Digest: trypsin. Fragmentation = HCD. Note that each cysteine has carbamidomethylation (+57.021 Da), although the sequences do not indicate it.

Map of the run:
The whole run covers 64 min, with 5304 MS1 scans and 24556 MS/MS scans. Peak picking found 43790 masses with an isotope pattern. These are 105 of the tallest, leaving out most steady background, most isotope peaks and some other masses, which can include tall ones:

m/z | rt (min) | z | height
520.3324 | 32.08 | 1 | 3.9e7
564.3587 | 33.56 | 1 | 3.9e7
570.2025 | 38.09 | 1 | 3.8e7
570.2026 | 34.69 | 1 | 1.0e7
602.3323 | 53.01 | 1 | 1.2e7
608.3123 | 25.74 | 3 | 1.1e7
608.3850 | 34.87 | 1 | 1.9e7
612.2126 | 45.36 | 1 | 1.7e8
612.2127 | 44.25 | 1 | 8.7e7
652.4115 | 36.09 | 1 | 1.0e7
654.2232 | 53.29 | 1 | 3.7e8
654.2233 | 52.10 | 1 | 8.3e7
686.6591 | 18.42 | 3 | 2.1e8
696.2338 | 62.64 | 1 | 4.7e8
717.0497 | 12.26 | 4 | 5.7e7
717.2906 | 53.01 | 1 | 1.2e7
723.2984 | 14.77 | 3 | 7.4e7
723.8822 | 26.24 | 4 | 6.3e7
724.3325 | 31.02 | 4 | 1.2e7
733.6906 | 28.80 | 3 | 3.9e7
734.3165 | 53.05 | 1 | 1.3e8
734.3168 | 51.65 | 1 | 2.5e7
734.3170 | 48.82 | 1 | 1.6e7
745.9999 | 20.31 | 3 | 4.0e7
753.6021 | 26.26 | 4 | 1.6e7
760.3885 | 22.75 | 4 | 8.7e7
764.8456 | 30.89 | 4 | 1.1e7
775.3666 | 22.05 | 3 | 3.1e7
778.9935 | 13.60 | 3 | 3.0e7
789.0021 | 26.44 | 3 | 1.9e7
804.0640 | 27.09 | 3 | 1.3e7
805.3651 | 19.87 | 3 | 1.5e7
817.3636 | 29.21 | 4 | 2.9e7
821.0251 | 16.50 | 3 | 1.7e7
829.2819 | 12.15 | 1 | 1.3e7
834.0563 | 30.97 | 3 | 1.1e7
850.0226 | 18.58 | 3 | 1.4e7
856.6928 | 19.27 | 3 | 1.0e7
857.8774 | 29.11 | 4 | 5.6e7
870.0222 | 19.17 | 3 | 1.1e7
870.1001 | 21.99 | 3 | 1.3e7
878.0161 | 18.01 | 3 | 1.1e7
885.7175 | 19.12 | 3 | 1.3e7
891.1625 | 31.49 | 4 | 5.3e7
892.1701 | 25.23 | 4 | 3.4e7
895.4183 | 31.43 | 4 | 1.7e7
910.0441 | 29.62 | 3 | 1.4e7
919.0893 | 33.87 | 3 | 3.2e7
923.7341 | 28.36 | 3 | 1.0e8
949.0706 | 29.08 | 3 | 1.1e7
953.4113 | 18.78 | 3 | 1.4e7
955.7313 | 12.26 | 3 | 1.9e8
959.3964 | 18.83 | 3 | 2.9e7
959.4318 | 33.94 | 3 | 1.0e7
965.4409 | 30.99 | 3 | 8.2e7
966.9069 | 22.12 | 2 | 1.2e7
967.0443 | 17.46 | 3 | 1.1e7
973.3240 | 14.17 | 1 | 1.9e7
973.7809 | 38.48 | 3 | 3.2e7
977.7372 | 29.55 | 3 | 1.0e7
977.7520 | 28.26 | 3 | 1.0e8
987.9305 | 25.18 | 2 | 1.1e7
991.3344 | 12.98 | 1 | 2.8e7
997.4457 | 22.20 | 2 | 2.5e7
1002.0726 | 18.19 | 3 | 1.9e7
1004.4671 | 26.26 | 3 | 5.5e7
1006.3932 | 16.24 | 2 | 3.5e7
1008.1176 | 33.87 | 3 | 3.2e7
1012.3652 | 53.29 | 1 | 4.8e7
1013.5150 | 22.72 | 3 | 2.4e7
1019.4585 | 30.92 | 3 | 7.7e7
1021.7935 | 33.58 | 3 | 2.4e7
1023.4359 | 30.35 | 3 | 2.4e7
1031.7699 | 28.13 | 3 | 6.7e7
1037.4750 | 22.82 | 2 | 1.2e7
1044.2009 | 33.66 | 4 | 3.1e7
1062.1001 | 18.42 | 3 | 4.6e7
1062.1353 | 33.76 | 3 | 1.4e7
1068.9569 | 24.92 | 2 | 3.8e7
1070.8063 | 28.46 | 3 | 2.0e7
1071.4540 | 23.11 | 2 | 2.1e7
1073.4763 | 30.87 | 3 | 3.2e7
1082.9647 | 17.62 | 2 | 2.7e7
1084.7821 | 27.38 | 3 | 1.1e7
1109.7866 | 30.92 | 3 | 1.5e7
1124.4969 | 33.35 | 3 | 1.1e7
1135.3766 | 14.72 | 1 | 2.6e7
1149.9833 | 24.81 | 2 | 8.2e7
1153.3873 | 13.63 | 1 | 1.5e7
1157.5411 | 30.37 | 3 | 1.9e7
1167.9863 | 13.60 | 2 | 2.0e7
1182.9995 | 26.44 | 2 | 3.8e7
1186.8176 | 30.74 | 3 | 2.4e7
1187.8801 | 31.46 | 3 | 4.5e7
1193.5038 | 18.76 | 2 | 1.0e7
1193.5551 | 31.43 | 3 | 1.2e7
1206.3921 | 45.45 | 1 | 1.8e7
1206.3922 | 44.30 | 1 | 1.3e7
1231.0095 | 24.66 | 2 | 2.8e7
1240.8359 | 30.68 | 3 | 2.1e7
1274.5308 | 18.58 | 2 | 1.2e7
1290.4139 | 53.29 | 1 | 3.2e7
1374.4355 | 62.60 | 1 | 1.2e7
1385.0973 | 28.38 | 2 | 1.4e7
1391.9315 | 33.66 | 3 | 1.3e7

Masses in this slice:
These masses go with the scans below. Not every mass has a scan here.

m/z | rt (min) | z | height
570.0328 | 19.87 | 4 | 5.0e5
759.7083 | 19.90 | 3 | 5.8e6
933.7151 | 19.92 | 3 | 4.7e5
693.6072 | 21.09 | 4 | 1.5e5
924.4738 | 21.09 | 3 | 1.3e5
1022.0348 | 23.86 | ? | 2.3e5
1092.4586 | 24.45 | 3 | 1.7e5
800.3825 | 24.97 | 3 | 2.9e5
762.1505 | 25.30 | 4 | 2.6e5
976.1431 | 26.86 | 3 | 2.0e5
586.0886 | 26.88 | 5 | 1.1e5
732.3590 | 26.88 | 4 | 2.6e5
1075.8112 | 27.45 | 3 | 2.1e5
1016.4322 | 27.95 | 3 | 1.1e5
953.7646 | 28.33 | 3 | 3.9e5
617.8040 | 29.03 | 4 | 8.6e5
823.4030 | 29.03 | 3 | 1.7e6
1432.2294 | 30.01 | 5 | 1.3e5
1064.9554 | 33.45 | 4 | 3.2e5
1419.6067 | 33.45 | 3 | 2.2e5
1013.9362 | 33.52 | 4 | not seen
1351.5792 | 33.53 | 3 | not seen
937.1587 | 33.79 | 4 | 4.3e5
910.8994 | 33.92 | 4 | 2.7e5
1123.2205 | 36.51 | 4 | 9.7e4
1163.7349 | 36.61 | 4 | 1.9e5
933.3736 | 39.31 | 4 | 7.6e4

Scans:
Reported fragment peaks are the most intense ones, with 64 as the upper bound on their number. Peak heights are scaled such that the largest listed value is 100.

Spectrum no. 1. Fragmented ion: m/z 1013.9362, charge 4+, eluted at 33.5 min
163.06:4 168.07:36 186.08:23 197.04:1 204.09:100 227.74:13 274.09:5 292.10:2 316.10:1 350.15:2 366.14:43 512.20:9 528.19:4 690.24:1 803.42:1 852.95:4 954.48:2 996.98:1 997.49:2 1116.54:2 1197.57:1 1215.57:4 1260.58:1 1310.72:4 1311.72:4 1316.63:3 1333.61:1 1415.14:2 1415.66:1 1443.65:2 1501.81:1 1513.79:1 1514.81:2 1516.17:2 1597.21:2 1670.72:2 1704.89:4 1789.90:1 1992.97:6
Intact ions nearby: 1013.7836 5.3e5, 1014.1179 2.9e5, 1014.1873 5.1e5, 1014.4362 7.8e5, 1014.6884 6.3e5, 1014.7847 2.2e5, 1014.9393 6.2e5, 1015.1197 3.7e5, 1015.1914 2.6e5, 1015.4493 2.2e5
Sequence: not identified

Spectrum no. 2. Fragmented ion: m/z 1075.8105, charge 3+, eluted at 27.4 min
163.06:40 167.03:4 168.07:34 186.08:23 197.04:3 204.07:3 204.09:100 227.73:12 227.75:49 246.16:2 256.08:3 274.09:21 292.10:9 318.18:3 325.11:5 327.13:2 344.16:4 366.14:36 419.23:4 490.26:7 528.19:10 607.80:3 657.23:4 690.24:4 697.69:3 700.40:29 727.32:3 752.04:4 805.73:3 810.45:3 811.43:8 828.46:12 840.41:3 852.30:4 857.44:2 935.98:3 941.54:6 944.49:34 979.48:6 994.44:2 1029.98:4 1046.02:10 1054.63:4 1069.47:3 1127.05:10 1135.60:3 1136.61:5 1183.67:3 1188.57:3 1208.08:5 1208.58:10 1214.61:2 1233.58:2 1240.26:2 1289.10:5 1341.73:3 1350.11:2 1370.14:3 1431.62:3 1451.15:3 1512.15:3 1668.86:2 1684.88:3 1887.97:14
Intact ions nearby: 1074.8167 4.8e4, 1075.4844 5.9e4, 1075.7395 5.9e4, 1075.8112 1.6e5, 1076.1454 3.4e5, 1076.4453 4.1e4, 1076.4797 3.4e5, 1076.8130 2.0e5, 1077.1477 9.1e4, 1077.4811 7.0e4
Sequence: HACNNQGEVSAPSPDLSCSPPSEASASAGVGGK - 60% / TGLYCRDQAHAERWAMTSETSSGSHCAR - 15%
Another sequence also explains some of the peaks.
Fragment matches (first sequence): 1431.62 -> b14-18 | 607.80 -> y14^2 | 1214.61 -> y14

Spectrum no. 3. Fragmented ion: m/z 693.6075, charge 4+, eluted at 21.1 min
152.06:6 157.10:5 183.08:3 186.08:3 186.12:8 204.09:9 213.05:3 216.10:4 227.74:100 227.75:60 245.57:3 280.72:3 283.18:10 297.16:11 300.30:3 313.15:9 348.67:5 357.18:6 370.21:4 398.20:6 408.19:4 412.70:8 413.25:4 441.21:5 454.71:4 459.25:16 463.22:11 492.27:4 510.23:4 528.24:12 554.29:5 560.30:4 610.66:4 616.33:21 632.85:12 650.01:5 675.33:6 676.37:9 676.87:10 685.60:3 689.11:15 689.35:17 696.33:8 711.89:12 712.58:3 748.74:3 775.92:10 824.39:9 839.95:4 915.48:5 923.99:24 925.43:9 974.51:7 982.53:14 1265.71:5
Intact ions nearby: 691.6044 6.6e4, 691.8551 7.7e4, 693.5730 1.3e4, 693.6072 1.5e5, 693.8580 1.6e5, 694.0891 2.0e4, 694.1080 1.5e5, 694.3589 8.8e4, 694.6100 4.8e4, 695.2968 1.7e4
Sequence: PSQQSPAQTPAQQASPGKPVAQQPGSAK - 90%
Fragment matches: 923.99 -> y19^2 | 616.33 -> y19^3 | 689.35 -> p-17^4 | 459.25 -> y5 | 689.11 -> p-18^4 | 982.53 -> y10 | 528.24 -> b5 | 632.85 -> y13^2 | 711.89 -> y15^2 | 297.16 -> int PAQ | 283.18 -> int PGK | 676.87 -> y14^2 13C | 775.92 -> y16^2 | 925.43 -> b9 | 676.37 -> y14^2 | 824.39 -> b8 | 313.15 -> b3 | 696.33 -> b7 | 186.12 -> int GK | 974.51 -> y20^2 | 398.20 -> int PAQT | 915.48 -> y19-17^2 | 650.01 -> y20^3 | 441.21 -> b4 | 157.10 -> a2 | 560.30 -> y17^3 | 510.23 -> b5-18 | 839.95 -> y17^2 | 216.10 -> int SQ | 370.21 -> int SPGK | 748.74 -> y23^3

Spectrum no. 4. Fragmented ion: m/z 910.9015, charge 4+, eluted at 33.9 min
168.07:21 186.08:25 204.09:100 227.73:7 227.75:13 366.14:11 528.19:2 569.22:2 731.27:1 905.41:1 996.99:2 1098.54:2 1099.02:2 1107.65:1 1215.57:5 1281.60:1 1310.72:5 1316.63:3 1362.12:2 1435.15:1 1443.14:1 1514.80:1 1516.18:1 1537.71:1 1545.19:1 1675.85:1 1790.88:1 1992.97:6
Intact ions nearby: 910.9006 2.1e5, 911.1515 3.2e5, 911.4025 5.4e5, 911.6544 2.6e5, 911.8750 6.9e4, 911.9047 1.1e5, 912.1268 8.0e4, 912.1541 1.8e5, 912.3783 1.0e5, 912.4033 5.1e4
Sequence: FLNVTPNVEVNVECR with an N-glycan of about 1851 Da, composition not settled - 90%
Fragment matches: 204.09 -> HexNAc | 186.08 -> HexNAc-H2O | 168.07 -> HexNAc-2H2O | 366.14 -> HexHexNAc | 1992.97 -> Y1 | 1215.57 -> y10 | 1316.63 -> y11 | 528.19 -> Hex2HexNAc | 996.99 -> Y1^2 | 1098.54 -> Y2^2 | 905.41 -> y7

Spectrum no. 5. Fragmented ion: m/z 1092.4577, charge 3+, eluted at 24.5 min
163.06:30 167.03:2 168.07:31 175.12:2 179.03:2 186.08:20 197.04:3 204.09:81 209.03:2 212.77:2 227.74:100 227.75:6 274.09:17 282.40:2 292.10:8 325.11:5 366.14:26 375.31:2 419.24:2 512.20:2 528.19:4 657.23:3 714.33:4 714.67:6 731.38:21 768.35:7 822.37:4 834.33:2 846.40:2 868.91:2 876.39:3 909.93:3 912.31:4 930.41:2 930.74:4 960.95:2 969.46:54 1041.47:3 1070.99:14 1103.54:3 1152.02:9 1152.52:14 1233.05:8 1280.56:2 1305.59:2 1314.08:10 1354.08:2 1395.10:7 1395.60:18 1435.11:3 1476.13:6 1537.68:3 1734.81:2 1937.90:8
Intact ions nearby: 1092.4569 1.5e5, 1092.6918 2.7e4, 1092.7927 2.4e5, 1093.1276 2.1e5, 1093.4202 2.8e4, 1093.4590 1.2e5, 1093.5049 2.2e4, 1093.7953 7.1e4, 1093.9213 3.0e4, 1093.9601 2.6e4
Sequence: INTTSDEKDPTNPFR with an N-glycan of about 1541 Da, composition not settled - 90%
Fragment matches: 204.09 -> HexNAc | 969.46 -> Y1^2 | 168.07 -> HexNAc-2H2O | 366.14 -> HexHexNAc | 731.38 -> y6 | 186.08 -> HexNAc-H2O | 1070.99 -> Y2^2 | 1152.52 -> Y3^2 13C | 1314.08 -> Y5^2 | 1152.02 -> Y3^2 | 1937.90 -> Y1 | 1233.05 -> Y4^2 | 768.35 -> Y3^3 | 714.67 -> Y2^3 13C | 822.37 -> Y4^3 | 528.19 -> Hex2HexNAc | 714.33 -> Y2^3 | 876.39 -> Y5^3 | 1103.54 -> y9 | 175.12 -> y1 | 846.40 -> y7 | 1305.59 -> y11 | 1734.81 -> Y0 | 419.24 -> y3

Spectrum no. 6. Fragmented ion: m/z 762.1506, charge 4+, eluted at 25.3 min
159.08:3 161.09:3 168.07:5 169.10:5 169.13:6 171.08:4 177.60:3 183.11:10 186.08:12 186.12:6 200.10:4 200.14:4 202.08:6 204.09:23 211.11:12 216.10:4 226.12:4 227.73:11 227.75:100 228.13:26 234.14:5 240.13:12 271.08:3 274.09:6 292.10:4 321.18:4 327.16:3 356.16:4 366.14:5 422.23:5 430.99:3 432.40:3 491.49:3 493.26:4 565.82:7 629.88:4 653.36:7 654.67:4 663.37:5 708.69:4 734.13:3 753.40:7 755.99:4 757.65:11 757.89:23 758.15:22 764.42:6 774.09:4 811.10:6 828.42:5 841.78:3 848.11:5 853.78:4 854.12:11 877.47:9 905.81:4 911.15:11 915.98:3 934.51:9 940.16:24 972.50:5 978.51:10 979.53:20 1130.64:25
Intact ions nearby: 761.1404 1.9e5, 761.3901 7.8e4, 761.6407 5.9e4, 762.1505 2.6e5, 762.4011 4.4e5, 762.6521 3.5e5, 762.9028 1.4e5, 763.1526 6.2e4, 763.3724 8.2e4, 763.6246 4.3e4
Sequence: LNSTAQNSSGKPAASSASQKPVGLTGLATSSK - 90%
Fragment matches: 228.13 -> b2 | 1130.64 -> y12 | 940.16 -> y30^3 | 757.89 -> p-17^4 | 758.15 -> p-17^4 13C | 979.53 -> y21^2 | 240.13 -> int PAA | 211.11 -> b2-17 | 757.65 -> p-18^4 | 854.12 -> y27^3 13C | 911.15 -> y29^3 | 877.47 -> y28^3 | 565.82 -> y12^2 | 653.36 -> y21^3 | 186.12 -> int GK | 811.10 -> y26^3 | 764.42 -> y8 | 202.08 -> int NS | 422.23 -> y4 | 169.10 -> int PA | 663.37 -> y7 | 234.14 -> y2 | 853.78 -> y27^3 | 321.18 -> y3 | 629.88 -> y13^2 | 200.14 -> a2 | 200.10 -> int AQ | 493.26 -> y5 | 216.10 -> int SQ | 161.09 -> y3^2 | 327.16 -> int PAAS | 159.08 -> int AS

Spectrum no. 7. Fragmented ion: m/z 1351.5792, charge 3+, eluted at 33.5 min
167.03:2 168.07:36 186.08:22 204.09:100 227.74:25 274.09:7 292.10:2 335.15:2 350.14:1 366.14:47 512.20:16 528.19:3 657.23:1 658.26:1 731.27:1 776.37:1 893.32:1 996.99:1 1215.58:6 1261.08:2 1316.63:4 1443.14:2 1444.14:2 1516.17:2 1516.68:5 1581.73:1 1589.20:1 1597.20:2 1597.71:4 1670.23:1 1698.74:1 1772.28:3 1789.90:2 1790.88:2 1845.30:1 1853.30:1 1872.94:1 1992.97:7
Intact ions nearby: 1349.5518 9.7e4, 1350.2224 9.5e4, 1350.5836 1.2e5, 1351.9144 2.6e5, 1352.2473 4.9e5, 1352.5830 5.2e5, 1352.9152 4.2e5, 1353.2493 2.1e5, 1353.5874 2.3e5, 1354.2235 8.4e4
Sequence: FLN[+2262.8143]VTPNVEVNVECR - 90%
Fragment matches: 204.09 -> HexNAc | 366.14 -> HexHexNAc | 168.07 -> HexNAc-2H2O | 186.08 -> HexNAc-H2O | 512.20 -> HexHexNAcFuc | 1992.97 -> Y1 | 274.09 -> NeuAc-H2O | 1215.58 -> y10 | 1316.63 -> y11 | 528.19 -> Hex2HexNAc | 292.10 -> NeuAc | 335.15 -> y2 | 1789.90 -> Y0 | 657.23 -> HexHexNAcNeuAc | 996.99 -> Y1^2 | 776.37 -> y6

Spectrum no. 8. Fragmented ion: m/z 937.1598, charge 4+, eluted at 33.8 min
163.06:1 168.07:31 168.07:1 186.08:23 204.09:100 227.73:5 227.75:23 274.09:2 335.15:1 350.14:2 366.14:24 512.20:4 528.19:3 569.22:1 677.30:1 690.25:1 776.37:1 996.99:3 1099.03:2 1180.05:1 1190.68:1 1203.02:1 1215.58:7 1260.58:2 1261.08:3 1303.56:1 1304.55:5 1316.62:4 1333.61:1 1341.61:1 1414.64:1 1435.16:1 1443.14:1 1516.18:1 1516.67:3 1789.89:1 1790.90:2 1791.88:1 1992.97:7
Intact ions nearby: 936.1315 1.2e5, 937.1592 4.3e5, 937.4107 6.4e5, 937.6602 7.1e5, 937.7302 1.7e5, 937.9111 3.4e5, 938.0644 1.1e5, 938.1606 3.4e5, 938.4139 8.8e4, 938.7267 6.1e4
Sequence: FLNVTPNVEVNVECR, glycosylated (about 1956 Da of glycan, composition uncertain) - 90%
Fragment matches: 204.09 -> HexNAc | 168.07 -> HexNAc-2H2O | 366.14 -> HexHexNAc | 186.08 -> HexNAc-H2O | 1992.97 -> Y1 | 1215.58 -> y10 | 512.20 -> HexHexNAcFuc | 1316.62 -> y11 | 1261.08 -> Y4^2 13C | 528.19 -> Hex2HexNAc | 996.99 -> Y1^2 | 1260.58 -> Y4^2 | 1790.90 -> Y0 13C | 677.30 -> y5 | 1341.61 -> Y5^2 | 335.15 -> y2 | 776.37 -> y6 | 1789.89 -> Y0

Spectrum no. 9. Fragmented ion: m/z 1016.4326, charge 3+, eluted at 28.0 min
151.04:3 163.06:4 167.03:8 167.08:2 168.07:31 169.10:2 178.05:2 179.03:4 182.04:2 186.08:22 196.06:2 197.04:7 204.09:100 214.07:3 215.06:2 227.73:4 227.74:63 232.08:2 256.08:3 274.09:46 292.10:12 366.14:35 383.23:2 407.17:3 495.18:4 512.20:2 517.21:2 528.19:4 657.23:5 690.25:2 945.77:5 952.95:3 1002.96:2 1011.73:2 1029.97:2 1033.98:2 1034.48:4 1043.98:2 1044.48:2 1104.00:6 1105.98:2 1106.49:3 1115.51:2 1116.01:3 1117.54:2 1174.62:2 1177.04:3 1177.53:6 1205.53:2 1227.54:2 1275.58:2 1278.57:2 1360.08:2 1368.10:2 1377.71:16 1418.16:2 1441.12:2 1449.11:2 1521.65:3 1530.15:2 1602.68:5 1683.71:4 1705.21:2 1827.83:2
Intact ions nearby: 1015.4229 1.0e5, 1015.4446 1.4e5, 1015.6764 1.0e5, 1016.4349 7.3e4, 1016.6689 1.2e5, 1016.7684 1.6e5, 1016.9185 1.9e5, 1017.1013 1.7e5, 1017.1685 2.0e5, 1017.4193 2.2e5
Sequence: no peptide assigned

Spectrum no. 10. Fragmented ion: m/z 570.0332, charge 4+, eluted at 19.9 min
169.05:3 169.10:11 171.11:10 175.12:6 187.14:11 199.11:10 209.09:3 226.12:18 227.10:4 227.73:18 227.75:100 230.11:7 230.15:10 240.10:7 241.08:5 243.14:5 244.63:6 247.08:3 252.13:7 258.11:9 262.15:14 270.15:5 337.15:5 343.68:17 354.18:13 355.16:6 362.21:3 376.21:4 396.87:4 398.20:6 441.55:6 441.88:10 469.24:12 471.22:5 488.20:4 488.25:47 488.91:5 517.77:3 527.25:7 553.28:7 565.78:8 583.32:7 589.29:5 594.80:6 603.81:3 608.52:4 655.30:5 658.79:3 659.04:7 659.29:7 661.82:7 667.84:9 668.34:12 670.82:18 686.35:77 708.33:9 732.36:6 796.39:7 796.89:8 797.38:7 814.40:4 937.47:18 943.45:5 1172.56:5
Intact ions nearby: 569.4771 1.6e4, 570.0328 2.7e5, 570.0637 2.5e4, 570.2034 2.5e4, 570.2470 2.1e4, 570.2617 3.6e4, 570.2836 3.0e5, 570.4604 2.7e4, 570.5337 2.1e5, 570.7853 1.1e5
Sequence: TKPQQPAGEPATQEQPTPESR - 99%
Fragment matches: 686.35 -> y6 | 488.25 -> y4 | 937.47 -> b9 | 226.12 -> int PQ | 670.82 -> y12^2 | 343.68 -> y6^2 | 262.15 -> y2 | 354.18 -> int PQQ | 668.34 -> y6-18 | 469.24 -> b9^2 | 169.10 -> int PA | 230.15 -> b2 | 199.11 -> int PT | 171.11 -> int PT-28 | 667.84 -> b13^2 | 258.11 -> int QE | 565.78 -> p-17^4 | 796.89 -> b15^2 13C | 583.32 -> b5 | 797.38 -> y7-17 | 230.11 -> int TQ | 553.28 -> b11^2 | 252.13 -> int PAT-18 | 796.39 -> b15^2 | 240.10 -> int QE-18 | 527.25 -> y9-18^2 | 661.82 -> y12-18^2 | 355.16 -> int EQP | 732.36 -> b14^2 | 594.80 -> b12-18^2 | 398.20 -> int PATQ | 244.63 -> y4^2 | 175.12 -> y1 | 589.29 -> y5 | 270.15 -> int PAT | 655.30 -> int PATQEQ | 471.22 -> y4-17 | 1172.56 -> y10 | 337.15 -> int EQP-18 | 943.45 -> y8 | 376.21 -> b7^2 | 814.40 -> y7 | 227.10 -> int EP | 209.09 -> int EP-18 | 603.81 -> b12^2 | 517.77 -> b10^2

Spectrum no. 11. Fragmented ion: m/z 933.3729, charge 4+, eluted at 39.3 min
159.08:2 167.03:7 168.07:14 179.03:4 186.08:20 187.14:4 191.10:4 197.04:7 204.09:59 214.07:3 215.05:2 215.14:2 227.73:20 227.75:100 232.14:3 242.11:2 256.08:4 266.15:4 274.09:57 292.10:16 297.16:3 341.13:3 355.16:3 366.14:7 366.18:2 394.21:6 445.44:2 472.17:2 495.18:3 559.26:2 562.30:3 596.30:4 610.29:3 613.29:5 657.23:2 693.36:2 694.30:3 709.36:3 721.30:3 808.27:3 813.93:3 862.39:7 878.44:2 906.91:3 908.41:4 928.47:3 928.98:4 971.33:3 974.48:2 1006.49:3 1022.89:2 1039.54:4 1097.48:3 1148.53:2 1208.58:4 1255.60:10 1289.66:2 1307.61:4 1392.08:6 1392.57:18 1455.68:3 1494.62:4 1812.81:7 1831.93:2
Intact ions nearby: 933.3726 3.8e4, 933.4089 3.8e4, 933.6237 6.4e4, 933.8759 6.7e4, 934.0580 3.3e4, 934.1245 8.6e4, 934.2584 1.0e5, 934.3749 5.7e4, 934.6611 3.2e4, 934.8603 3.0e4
Sequence: not identified

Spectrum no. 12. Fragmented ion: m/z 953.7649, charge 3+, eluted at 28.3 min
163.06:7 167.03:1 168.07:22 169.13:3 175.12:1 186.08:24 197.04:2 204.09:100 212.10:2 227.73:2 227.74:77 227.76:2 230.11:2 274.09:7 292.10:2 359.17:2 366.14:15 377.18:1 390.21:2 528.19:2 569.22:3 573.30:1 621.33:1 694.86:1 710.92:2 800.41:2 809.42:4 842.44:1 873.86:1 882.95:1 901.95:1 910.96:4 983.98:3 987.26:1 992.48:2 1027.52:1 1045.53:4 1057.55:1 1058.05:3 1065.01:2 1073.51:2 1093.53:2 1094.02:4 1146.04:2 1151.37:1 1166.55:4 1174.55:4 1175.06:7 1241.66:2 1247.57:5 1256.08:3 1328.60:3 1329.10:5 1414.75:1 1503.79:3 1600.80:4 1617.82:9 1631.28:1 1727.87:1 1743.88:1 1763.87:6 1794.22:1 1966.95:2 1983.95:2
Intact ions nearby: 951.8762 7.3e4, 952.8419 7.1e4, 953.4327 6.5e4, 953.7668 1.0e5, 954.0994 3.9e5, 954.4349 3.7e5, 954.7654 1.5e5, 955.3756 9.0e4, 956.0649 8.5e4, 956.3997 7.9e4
Sequence: QTFPVPQNISQR, glycosylated (about 1445 Da of glycan, composition uncertain) - 90%
Fragment matches: 204.09 -> HexNAc | 186.08 -> HexNAc-H2O | 168.07 -> HexNAc-2H2O | 366.14 -> HexHexNAc | 1617.82 -> Y1 | 1763.87 -> Y1+Fuc | 809.42 -> Y1^2 | 910.96 -> Y2^2 | 983.98 -> Y2+Fuc^2 | 390.21 -> y3 | 230.11 -> b2 | 359.17 -> b3-18 | 528.19 -> Hex2HexNAc | 212.10 -> b2-18 | 1966.95 -> Y2+Fuc | 842.44 -> y7 | 573.30 -> b5 | 1414.75 -> Y0 | 175.12 -> y1 | 377.18 -> b3

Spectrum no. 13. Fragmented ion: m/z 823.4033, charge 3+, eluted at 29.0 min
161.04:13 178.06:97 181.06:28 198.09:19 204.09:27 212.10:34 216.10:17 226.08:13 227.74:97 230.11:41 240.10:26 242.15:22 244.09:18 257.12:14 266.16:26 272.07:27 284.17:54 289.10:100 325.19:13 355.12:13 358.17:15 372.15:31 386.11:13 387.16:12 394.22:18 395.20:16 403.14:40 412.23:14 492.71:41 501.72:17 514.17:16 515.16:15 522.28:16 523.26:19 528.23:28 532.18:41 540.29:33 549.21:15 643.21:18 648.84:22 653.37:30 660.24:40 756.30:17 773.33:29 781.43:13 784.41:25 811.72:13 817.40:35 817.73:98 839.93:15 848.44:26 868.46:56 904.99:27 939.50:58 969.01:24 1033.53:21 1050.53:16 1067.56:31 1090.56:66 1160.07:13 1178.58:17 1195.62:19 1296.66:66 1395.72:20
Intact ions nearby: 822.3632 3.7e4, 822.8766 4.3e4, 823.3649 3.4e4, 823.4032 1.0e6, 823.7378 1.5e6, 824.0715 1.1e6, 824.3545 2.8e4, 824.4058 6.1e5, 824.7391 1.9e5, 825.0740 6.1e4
Sequence: CQNEQLQTAVTQQASQIQQHK - 99%
Fragment matches: 289.10 -> b2 | 817.73 -> p-17^3 | 1090.56 -> y19^2 | 1296.66 -> y11 | 939.50 -> y8 | 868.46 -> y7 | 284.17 -> y2 | 230.11 -> int QT | 532.18 -> b4 | 660.24 -> b5 | 403.14 -> b3 | 817.40 -> p-18^3 | 212.10 -> int QT-18 | 540.29 -> y4 | 1067.56 -> y9 | 372.15 -> int QNE | 653.37 -> y5 | 773.33 -> b6 | 904.99 -> y16^2 | 272.07 -> b2-17 | 266.16 -> y2-18 | 848.44 -> y15^2 | 784.41 -> y14^2 | 969.01 -> y17^2 | 242.15 -> int QL | 648.84 -> y11^2 | 1033.53 -> y18^2 | 1395.72 -> y12 | 198.09 -> int SQ-18 | 1195.62 -> y10 | 523.26 -> y4-17 | 643.21 -> b5-17 | 394.22 -> y3-18 | 244.09 -> int NE | 756.30 -> b6-17 | 216.10 -> int SQ | 1178.58 -> y10-17 | 522.28 -> y4-18 | 1050.53 -> y9-17 | 514.17 -> b4-18 | 395.20 -> y3-17 | 358.17 -> int TQQ | 839.93 -> y15-17^2 | 515.16 -> b4-17 | 257.12 -> int QQ | 412.23 -> y3 | 226.08 -> int NE-18 | 781.43 -> y6 | 386.11 -> b3-17

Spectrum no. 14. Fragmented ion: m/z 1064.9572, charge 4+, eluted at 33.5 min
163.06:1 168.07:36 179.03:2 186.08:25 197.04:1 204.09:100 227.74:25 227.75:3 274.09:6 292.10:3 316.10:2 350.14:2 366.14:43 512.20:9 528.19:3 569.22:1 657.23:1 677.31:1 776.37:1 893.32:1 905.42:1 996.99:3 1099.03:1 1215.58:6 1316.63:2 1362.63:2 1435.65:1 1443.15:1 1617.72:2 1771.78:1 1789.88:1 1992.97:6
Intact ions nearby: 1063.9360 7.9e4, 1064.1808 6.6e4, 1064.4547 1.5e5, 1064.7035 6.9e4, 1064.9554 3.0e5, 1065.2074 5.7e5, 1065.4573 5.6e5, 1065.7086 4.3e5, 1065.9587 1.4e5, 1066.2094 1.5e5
Sequence: FLN[+2465.8937]VTPNVEVNVECR with an M+1 precursor - 90%
Fragment matches: 204.09 -> HexNAc | 366.14 -> HexHexNAc | 168.07 -> HexNAc-2H2O | 186.08 -> HexNAc-H2O | 512.20 -> HexHexNAcFuc | 274.09 -> NeuAc-H2O | 1215.58 -> y10 | 1992.97 -> Y1 | 528.19 -> Hex2HexNAc | 996.99 -> Y1^2 | 292.10 -> NeuAc | 1316.63 -> y11 | 1789.88 -> Y0 | 776.37 -> y6 | 657.23 -> HexHexNAcNeuAc | 677.31 -> y5 | 905.42 -> y7

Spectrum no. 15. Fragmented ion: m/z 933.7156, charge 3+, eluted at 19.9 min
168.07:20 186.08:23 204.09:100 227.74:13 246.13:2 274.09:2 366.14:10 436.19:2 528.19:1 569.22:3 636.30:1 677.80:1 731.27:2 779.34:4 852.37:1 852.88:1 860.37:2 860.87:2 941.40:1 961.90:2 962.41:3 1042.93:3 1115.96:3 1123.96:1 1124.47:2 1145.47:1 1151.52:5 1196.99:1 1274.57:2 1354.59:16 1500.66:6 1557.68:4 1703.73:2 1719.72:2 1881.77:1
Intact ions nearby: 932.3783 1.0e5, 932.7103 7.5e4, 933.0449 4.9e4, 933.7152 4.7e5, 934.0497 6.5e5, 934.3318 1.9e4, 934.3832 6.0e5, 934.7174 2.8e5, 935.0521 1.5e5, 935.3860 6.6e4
Sequence: CIN[+1647.6132]QSICEK - 90%
Fragment matches: 204.09 -> HexNAc | 186.08 -> HexNAc-H2O | 168.07 -> HexNAc-2H2O | 1354.59 -> Y1 | 366.14 -> HexHexNAc | 1500.66 -> Y1+Fuc | 1151.52 -> Y0 | 1557.68 -> Y2 | 779.34 -> Y2^2 | 1703.73 -> Y2+Fuc | 436.19 -> y3 | 860.87 -> Y3^2 13C | 246.13 -> a2 | 1719.72 -> Y3 | 860.37 -> Y3^2 | 677.80 -> Y1^2 | 636.30 -> y5 | 528.19 -> Hex2HexNAc | 941.40 -> Y4^2 | 852.88 -> Y2+Fuc^2 13C | 1881.77 -> Y4 | 852.37 -> Y2+Fuc^2

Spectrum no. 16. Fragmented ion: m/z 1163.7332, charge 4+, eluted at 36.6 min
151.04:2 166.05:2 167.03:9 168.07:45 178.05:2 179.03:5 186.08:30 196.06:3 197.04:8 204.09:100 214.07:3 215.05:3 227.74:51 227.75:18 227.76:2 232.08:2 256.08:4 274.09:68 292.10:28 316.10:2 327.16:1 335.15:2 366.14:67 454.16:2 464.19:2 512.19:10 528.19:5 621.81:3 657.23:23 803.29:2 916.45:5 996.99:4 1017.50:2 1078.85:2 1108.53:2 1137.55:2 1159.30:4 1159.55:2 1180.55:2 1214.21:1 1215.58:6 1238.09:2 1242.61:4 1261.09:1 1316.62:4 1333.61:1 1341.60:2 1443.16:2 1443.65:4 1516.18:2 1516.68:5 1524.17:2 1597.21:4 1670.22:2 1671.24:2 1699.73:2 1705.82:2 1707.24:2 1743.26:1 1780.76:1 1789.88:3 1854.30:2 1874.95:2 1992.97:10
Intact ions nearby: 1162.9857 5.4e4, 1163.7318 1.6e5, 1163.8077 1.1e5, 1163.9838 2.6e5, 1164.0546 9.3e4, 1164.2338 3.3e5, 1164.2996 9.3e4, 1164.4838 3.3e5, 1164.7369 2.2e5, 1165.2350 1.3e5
Sequence: FLNVTPNVEVNVECR, glycosylated (about 2862 Da of glycan, composition uncertain) - 90%
Fragment matches: 204.09 -> HexNAc | 274.09 -> NeuAc-H2O | 366.14 -> HexHexNAc | 168.07 -> HexNAc-2H2O | 186.08 -> HexNAc-H2O | 292.10 -> NeuAc | 657.23 -> HexHexNAcNeuAc | 1992.97 -> Y1 | 512.19 -> HexHexNAcFuc | 1215.58 -> y10 | 528.19 -> Hex2HexNAc | 996.99 -> Y1^2 | 1316.62 -> y11 | 1789.88 -> Y0 | 335.15 -> y2 | 1341.60 -> Y5^2 | 464.19 -> y3

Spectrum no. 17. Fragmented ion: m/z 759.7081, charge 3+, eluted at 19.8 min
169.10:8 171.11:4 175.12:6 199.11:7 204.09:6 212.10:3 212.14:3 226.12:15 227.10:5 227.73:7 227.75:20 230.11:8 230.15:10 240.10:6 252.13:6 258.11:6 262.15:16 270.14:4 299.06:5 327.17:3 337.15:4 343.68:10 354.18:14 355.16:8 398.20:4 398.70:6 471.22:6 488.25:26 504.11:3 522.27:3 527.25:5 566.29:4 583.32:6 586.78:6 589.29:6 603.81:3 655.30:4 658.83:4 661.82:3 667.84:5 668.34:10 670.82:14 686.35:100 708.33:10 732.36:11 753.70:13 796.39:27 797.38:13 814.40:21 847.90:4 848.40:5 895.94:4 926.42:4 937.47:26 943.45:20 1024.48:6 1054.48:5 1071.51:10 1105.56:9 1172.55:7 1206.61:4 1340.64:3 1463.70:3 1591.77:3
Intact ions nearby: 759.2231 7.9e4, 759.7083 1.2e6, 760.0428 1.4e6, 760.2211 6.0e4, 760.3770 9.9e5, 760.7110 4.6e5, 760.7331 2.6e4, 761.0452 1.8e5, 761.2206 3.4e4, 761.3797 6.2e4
The same neutral mass as scan 10, in a different charge state and at about the same time. Recurring here: that scan's y4, y5, y6, y6^2, y7, y8, y10 and y12^2.
Sequence: TKPQQPAGEPATQEQPTPESR - 99%
Fragment matches: 686.35 -> y6 | 796.39 -> b15^2 | 937.47 -> b9 | 488.25 -> y4 | 814.40 -> y7 | 943.45 -> y8 | 262.15 -> y2 | 226.12 -> int PQ | 670.82 -> y12^2 | 354.18 -> int PQQ | 753.70 -> p-18^3 | 797.38 -> y7-17 | 732.36 -> b14^2 | 343.68 -> y6^2 | 230.15 -> b2 | 668.34 -> y6-18 | 1071.51 -> y9 | 1105.56 -> b11 | 230.11 -> int TQ | 355.16 -> int EQP | 169.10 -> int PA | 1172.55 -> y10 | 199.11 -> int PT | 258.11 -> int QE | 1024.48 -> y19^2 | 252.13 -> int PAT-18 | 471.22 -> y4-17 | 398.70 -> y7-18^2 | 175.12 -> y1 | 589.29 -> y5 | 240.10 -> int QE-18 | 583.32 -> b5 | 586.78 -> y10^2 | 527.25 -> y9-18^2 | 848.40 -> y16^2 13C | 667.84 -> b13^2 | 227.10 -> int EP | 1054.48 -> y9-17 | 1206.61 -> b12 | 658.83 -> b13-18^2 | 171.11 -> int PT-28 | 655.30 -> int PATQEQ | 566.29 -> b5-17 | 398.20 -> int PATQ | 847.90 -> y16^2 | 926.42 -> y8-17 | 270.14 -> int PAT | 337.15 -> int EQP-18 | 603.81 -> b12^2 | 1591.77 -> b15 | 1340.64 -> y12 | 1463.70 -> b14 | 522.27 -> int PQQPA | 661.82 -> y12-18^2 | 212.10 -> int TQ-18 | 327.17 -> int QPT | 212.14 -> b2-18

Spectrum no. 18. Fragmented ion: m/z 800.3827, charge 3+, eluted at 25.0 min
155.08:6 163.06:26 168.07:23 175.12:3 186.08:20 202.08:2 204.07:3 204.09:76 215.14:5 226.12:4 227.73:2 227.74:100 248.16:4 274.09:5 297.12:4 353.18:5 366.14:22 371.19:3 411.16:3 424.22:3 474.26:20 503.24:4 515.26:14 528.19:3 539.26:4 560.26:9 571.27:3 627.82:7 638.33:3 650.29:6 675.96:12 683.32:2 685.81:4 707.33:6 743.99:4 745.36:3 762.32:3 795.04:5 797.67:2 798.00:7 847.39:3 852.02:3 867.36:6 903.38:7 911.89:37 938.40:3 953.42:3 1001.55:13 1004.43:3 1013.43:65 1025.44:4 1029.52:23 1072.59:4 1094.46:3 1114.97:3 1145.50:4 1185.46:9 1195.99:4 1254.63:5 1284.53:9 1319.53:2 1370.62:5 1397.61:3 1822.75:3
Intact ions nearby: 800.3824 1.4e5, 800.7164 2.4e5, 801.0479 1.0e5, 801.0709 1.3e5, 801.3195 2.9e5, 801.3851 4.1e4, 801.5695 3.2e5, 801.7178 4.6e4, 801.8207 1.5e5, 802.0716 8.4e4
Sequence: ELQAEATSSNNPGAPGTNSVPETK - 90%
Fragment matches: 1029.52 -> y10 | 474.26 -> y4 | 515.26 -> y10^2 | 627.82 -> y13^2 | 1370.62 -> b14 | 353.18 -> b3-18 | 215.14 -> a2 | 1254.63 -> y13 | 248.16 -> y2 | 1145.50 -> b11 | 571.27 -> b5 | 424.22 -> b4-18 | 371.19 -> b3

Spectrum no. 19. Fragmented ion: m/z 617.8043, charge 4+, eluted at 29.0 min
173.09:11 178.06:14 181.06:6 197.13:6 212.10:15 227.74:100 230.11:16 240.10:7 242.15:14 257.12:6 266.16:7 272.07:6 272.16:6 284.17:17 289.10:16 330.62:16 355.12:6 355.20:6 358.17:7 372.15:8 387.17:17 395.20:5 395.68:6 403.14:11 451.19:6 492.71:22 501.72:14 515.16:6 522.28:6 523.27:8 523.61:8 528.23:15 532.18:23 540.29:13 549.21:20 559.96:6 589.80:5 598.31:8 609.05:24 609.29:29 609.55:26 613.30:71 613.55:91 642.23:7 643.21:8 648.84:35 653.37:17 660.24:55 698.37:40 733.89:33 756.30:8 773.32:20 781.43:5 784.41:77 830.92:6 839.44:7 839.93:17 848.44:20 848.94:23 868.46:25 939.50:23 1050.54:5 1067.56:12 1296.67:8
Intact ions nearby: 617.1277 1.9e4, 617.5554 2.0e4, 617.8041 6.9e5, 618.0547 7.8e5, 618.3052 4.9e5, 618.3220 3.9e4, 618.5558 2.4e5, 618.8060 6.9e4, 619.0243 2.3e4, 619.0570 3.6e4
Same neutral mass as scan 13, at another charge and at about the same time. The peaks in common include that scan's y6, y7, y8, y9, y11, y11^2, y14^2 and y15^2.
Sequence: CQNEQLQTAVTQQASQIQQHK - 99%
Fragment matches: 613.55 -> p-17^4 | 784.41 -> y14^2 | 613.30 -> p-18^4 | 660.24 -> b5 | 698.37 -> y12^2 | 648.84 -> y11^2 | 733.89 -> y13^2 | 868.46 -> y7 | 532.18 -> b4 | 848.94 -> y15^2 13C | 939.50 -> y8 | 848.44 -> y15^2 | 773.32 -> b6 | 284.17 -> y2 | 839.93 -> y15-17^2 | 653.37 -> y5 | 230.11 -> int QT | 289.10 -> b2 | 212.10 -> int QT-18 | 242.15 -> int QL | 540.29 -> y4 | 1067.56 -> y9 | 403.14 -> b3 | 173.09 -> int TA | 643.21 -> b5-17 | 1296.67 -> y11 | 523.27 -> y4-17 | 372.15 -> int QNE | 756.30 -> b6-17 | 598.31 -> y10^2 | 266.16 -> y2-18 | 358.17 -> int TQQ | 642.23 -> b5-18 | 839.44 -> y15-18^2 | 257.12 -> int QQ | 272.16 -> int TAV | 272.07 -> b2-17 | 522.28 -> y4-18 | 515.16 -> b4-17 | 395.20 -> y3-17 | 781.43 -> y6 | 1050.54 -> y9-17 | 589.80 -> y10-17^2

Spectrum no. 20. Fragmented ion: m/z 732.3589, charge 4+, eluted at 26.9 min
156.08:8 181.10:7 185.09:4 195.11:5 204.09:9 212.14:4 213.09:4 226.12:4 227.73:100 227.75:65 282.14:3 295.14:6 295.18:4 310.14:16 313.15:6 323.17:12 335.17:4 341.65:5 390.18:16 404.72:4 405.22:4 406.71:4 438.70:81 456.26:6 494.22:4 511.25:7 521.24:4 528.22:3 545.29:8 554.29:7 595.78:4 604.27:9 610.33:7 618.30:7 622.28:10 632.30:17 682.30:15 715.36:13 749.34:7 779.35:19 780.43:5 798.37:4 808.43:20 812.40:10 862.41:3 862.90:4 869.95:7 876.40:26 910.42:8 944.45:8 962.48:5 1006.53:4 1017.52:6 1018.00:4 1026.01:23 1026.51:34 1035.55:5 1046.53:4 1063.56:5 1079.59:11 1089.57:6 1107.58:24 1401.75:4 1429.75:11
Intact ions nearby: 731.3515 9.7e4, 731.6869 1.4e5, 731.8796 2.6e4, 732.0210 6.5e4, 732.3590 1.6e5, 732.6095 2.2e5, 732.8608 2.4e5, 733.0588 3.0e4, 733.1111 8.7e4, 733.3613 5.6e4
Sequence: RPTTPGPTPTTPPQPPDPSQPPPGPM[+15.9949]QH - 90%
Fragment matches: 438.70 -> y8^2 | 1026.51 -> b20^2 13C | 876.40 -> y8 | 1107.58 -> b11 | 1026.01 -> b20^2 | 808.43 -> b8 | 779.35 -> y7 | 632.30 -> int PPQPPD | 390.18 -> y7^2 | 310.14 -> int PPD | 682.30 -> y6 | 715.36 -> y7-64 | 323.17 -> int PPQ | 1429.75 -> b14 | 1079.59 -> a11 | 622.28 -> int PPDPSQ | 812.40 -> y8-64 | 910.42 -> y17^2 | 545.29 -> b11-18^2 | 156.08 -> y1 | 618.30 -> y6-64 | 749.34 -> y14^2 | 869.95 -> b17^2 | 554.29 -> b11^2 | 610.33 -> b6 | 313.15 -> int PSQ | 456.26 -> b4 | 295.14 -> int PSQ-18 | 1089.57 -> b11-18 | 780.43 -> a8 | 341.65 -> y6^2 | 195.11 -> int PP | 494.22 -> y9-17^2 | 404.72 -> b8^2 | 185.09 -> int PS | 1401.75 -> a14 | 406.71 -> y8-64^2 | 521.24 -> y5-64 | 226.12 -> int PQ | 213.09 -> int PD | 1006.53 -> b10 | 528.22 -> y4

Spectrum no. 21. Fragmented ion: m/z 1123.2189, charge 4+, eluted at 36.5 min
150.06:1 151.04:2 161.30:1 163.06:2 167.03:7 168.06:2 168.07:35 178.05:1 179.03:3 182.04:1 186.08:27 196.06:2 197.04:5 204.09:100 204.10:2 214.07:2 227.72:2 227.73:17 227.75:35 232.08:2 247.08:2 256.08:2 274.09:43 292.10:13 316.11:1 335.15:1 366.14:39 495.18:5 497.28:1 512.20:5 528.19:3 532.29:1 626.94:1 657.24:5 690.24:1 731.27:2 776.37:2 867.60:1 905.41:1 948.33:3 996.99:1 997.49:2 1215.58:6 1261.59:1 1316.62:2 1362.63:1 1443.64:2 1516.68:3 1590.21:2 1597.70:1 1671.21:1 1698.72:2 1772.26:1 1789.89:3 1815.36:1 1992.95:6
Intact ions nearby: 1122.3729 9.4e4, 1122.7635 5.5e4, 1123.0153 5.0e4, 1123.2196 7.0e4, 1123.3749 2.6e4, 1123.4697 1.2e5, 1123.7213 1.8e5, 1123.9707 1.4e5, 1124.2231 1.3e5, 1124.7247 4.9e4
Sequence: FLNVTPNVEVNVECR carrying about 2700 Da of N-glycan of unsettled composition - 90%
Fragment matches: 204.09 -> HexNAc | 274.09 -> NeuAc-H2O | 366.14 -> HexHexNAc | 168.07 -> HexNAc-2H2O | 186.08 -> HexNAc-H2O | 292.10 -> NeuAc | 1215.58 -> y10 | 1992.95 -> Y1 | 657.24 -> HexHexNAcNeuAc | 512.20 -> HexHexNAcFuc | 528.19 -> Hex2HexNAc | 1789.89 -> Y0 | 1316.62 -> y11 | 997.49 -> b9-17 | 776.37 -> y6 | 996.99 -> Y1^2 | 905.41 -> y7 | 335.15 -> y2

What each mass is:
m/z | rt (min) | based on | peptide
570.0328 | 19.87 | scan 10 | TKPQQPAGEPATQEQPTPESR
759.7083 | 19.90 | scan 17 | TKPQQPAGEPATQEQPTPESR
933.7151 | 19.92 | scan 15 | CIN[+1647.6132]QSICEK
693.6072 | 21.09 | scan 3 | PSQQSPAQTPAQQASPGKPVAQQPGSAK
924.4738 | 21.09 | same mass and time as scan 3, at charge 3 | PSQQSPAQTPAQQASPGKPVAQQPGSAK
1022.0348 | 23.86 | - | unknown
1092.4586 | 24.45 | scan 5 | INTTSDEKDPTNPFR plus an N-glycan near 1541 Da; its composition is open
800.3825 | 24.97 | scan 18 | ELQAEATSSNNPGAPGTNSVPETK
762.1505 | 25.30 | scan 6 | LNSTAQNSSGKPAASSASQKPVGLTGLATSSK
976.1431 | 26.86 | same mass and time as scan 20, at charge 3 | RPTTPGPTPTTPPQPPDPSQPPPGPM[+15.9949]QH
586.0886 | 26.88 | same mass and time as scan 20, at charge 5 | RPTTPGPTPTTPPQPPDPSQPPPGPM[+15.9949]QH
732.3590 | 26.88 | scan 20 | RPTTPGPTPTTPPQPPDPSQPPPGPM[+15.9949]QH
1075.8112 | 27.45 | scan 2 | HACNNQGEVSAPSPDLSCSPPSEASASAGVGGK (uncertain)
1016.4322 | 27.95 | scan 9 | unknown
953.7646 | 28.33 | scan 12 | QTFPVPQNISQR with an N-glycan of about 1445 Da, composition not settled
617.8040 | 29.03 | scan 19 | CQNEQLQTAVTQQASQIQQHK
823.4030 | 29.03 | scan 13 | CQNEQLQTAVTQQASQIQQHK
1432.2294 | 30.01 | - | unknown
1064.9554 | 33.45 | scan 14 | FLN[+2465.8937]VTPNVEVNVECR with an M+1 precursor
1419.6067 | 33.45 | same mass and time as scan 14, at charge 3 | FLN[+2465.8937]VTPNVEVNVECR with an M+1 precursor
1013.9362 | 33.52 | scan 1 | unknown
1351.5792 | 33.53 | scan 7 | FLN[+2262.8143]VTPNVEVNVECR
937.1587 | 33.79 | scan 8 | FLNVTPNVEVNVECR carrying about 1956 Da of N-glycan of unsettled composition
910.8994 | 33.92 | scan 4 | FLNVTPNVEVNVECR with an N-glycan of about 1851 Da, composition not settled
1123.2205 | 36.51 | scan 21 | FLNVTPNVEVNVECR plus an N-glycan near 2700 Da; its composition is open
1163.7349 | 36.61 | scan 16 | FLNVTPNVEVNVECR carrying about 2862 Da of N-glycan of unsettled composition
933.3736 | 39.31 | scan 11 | unknown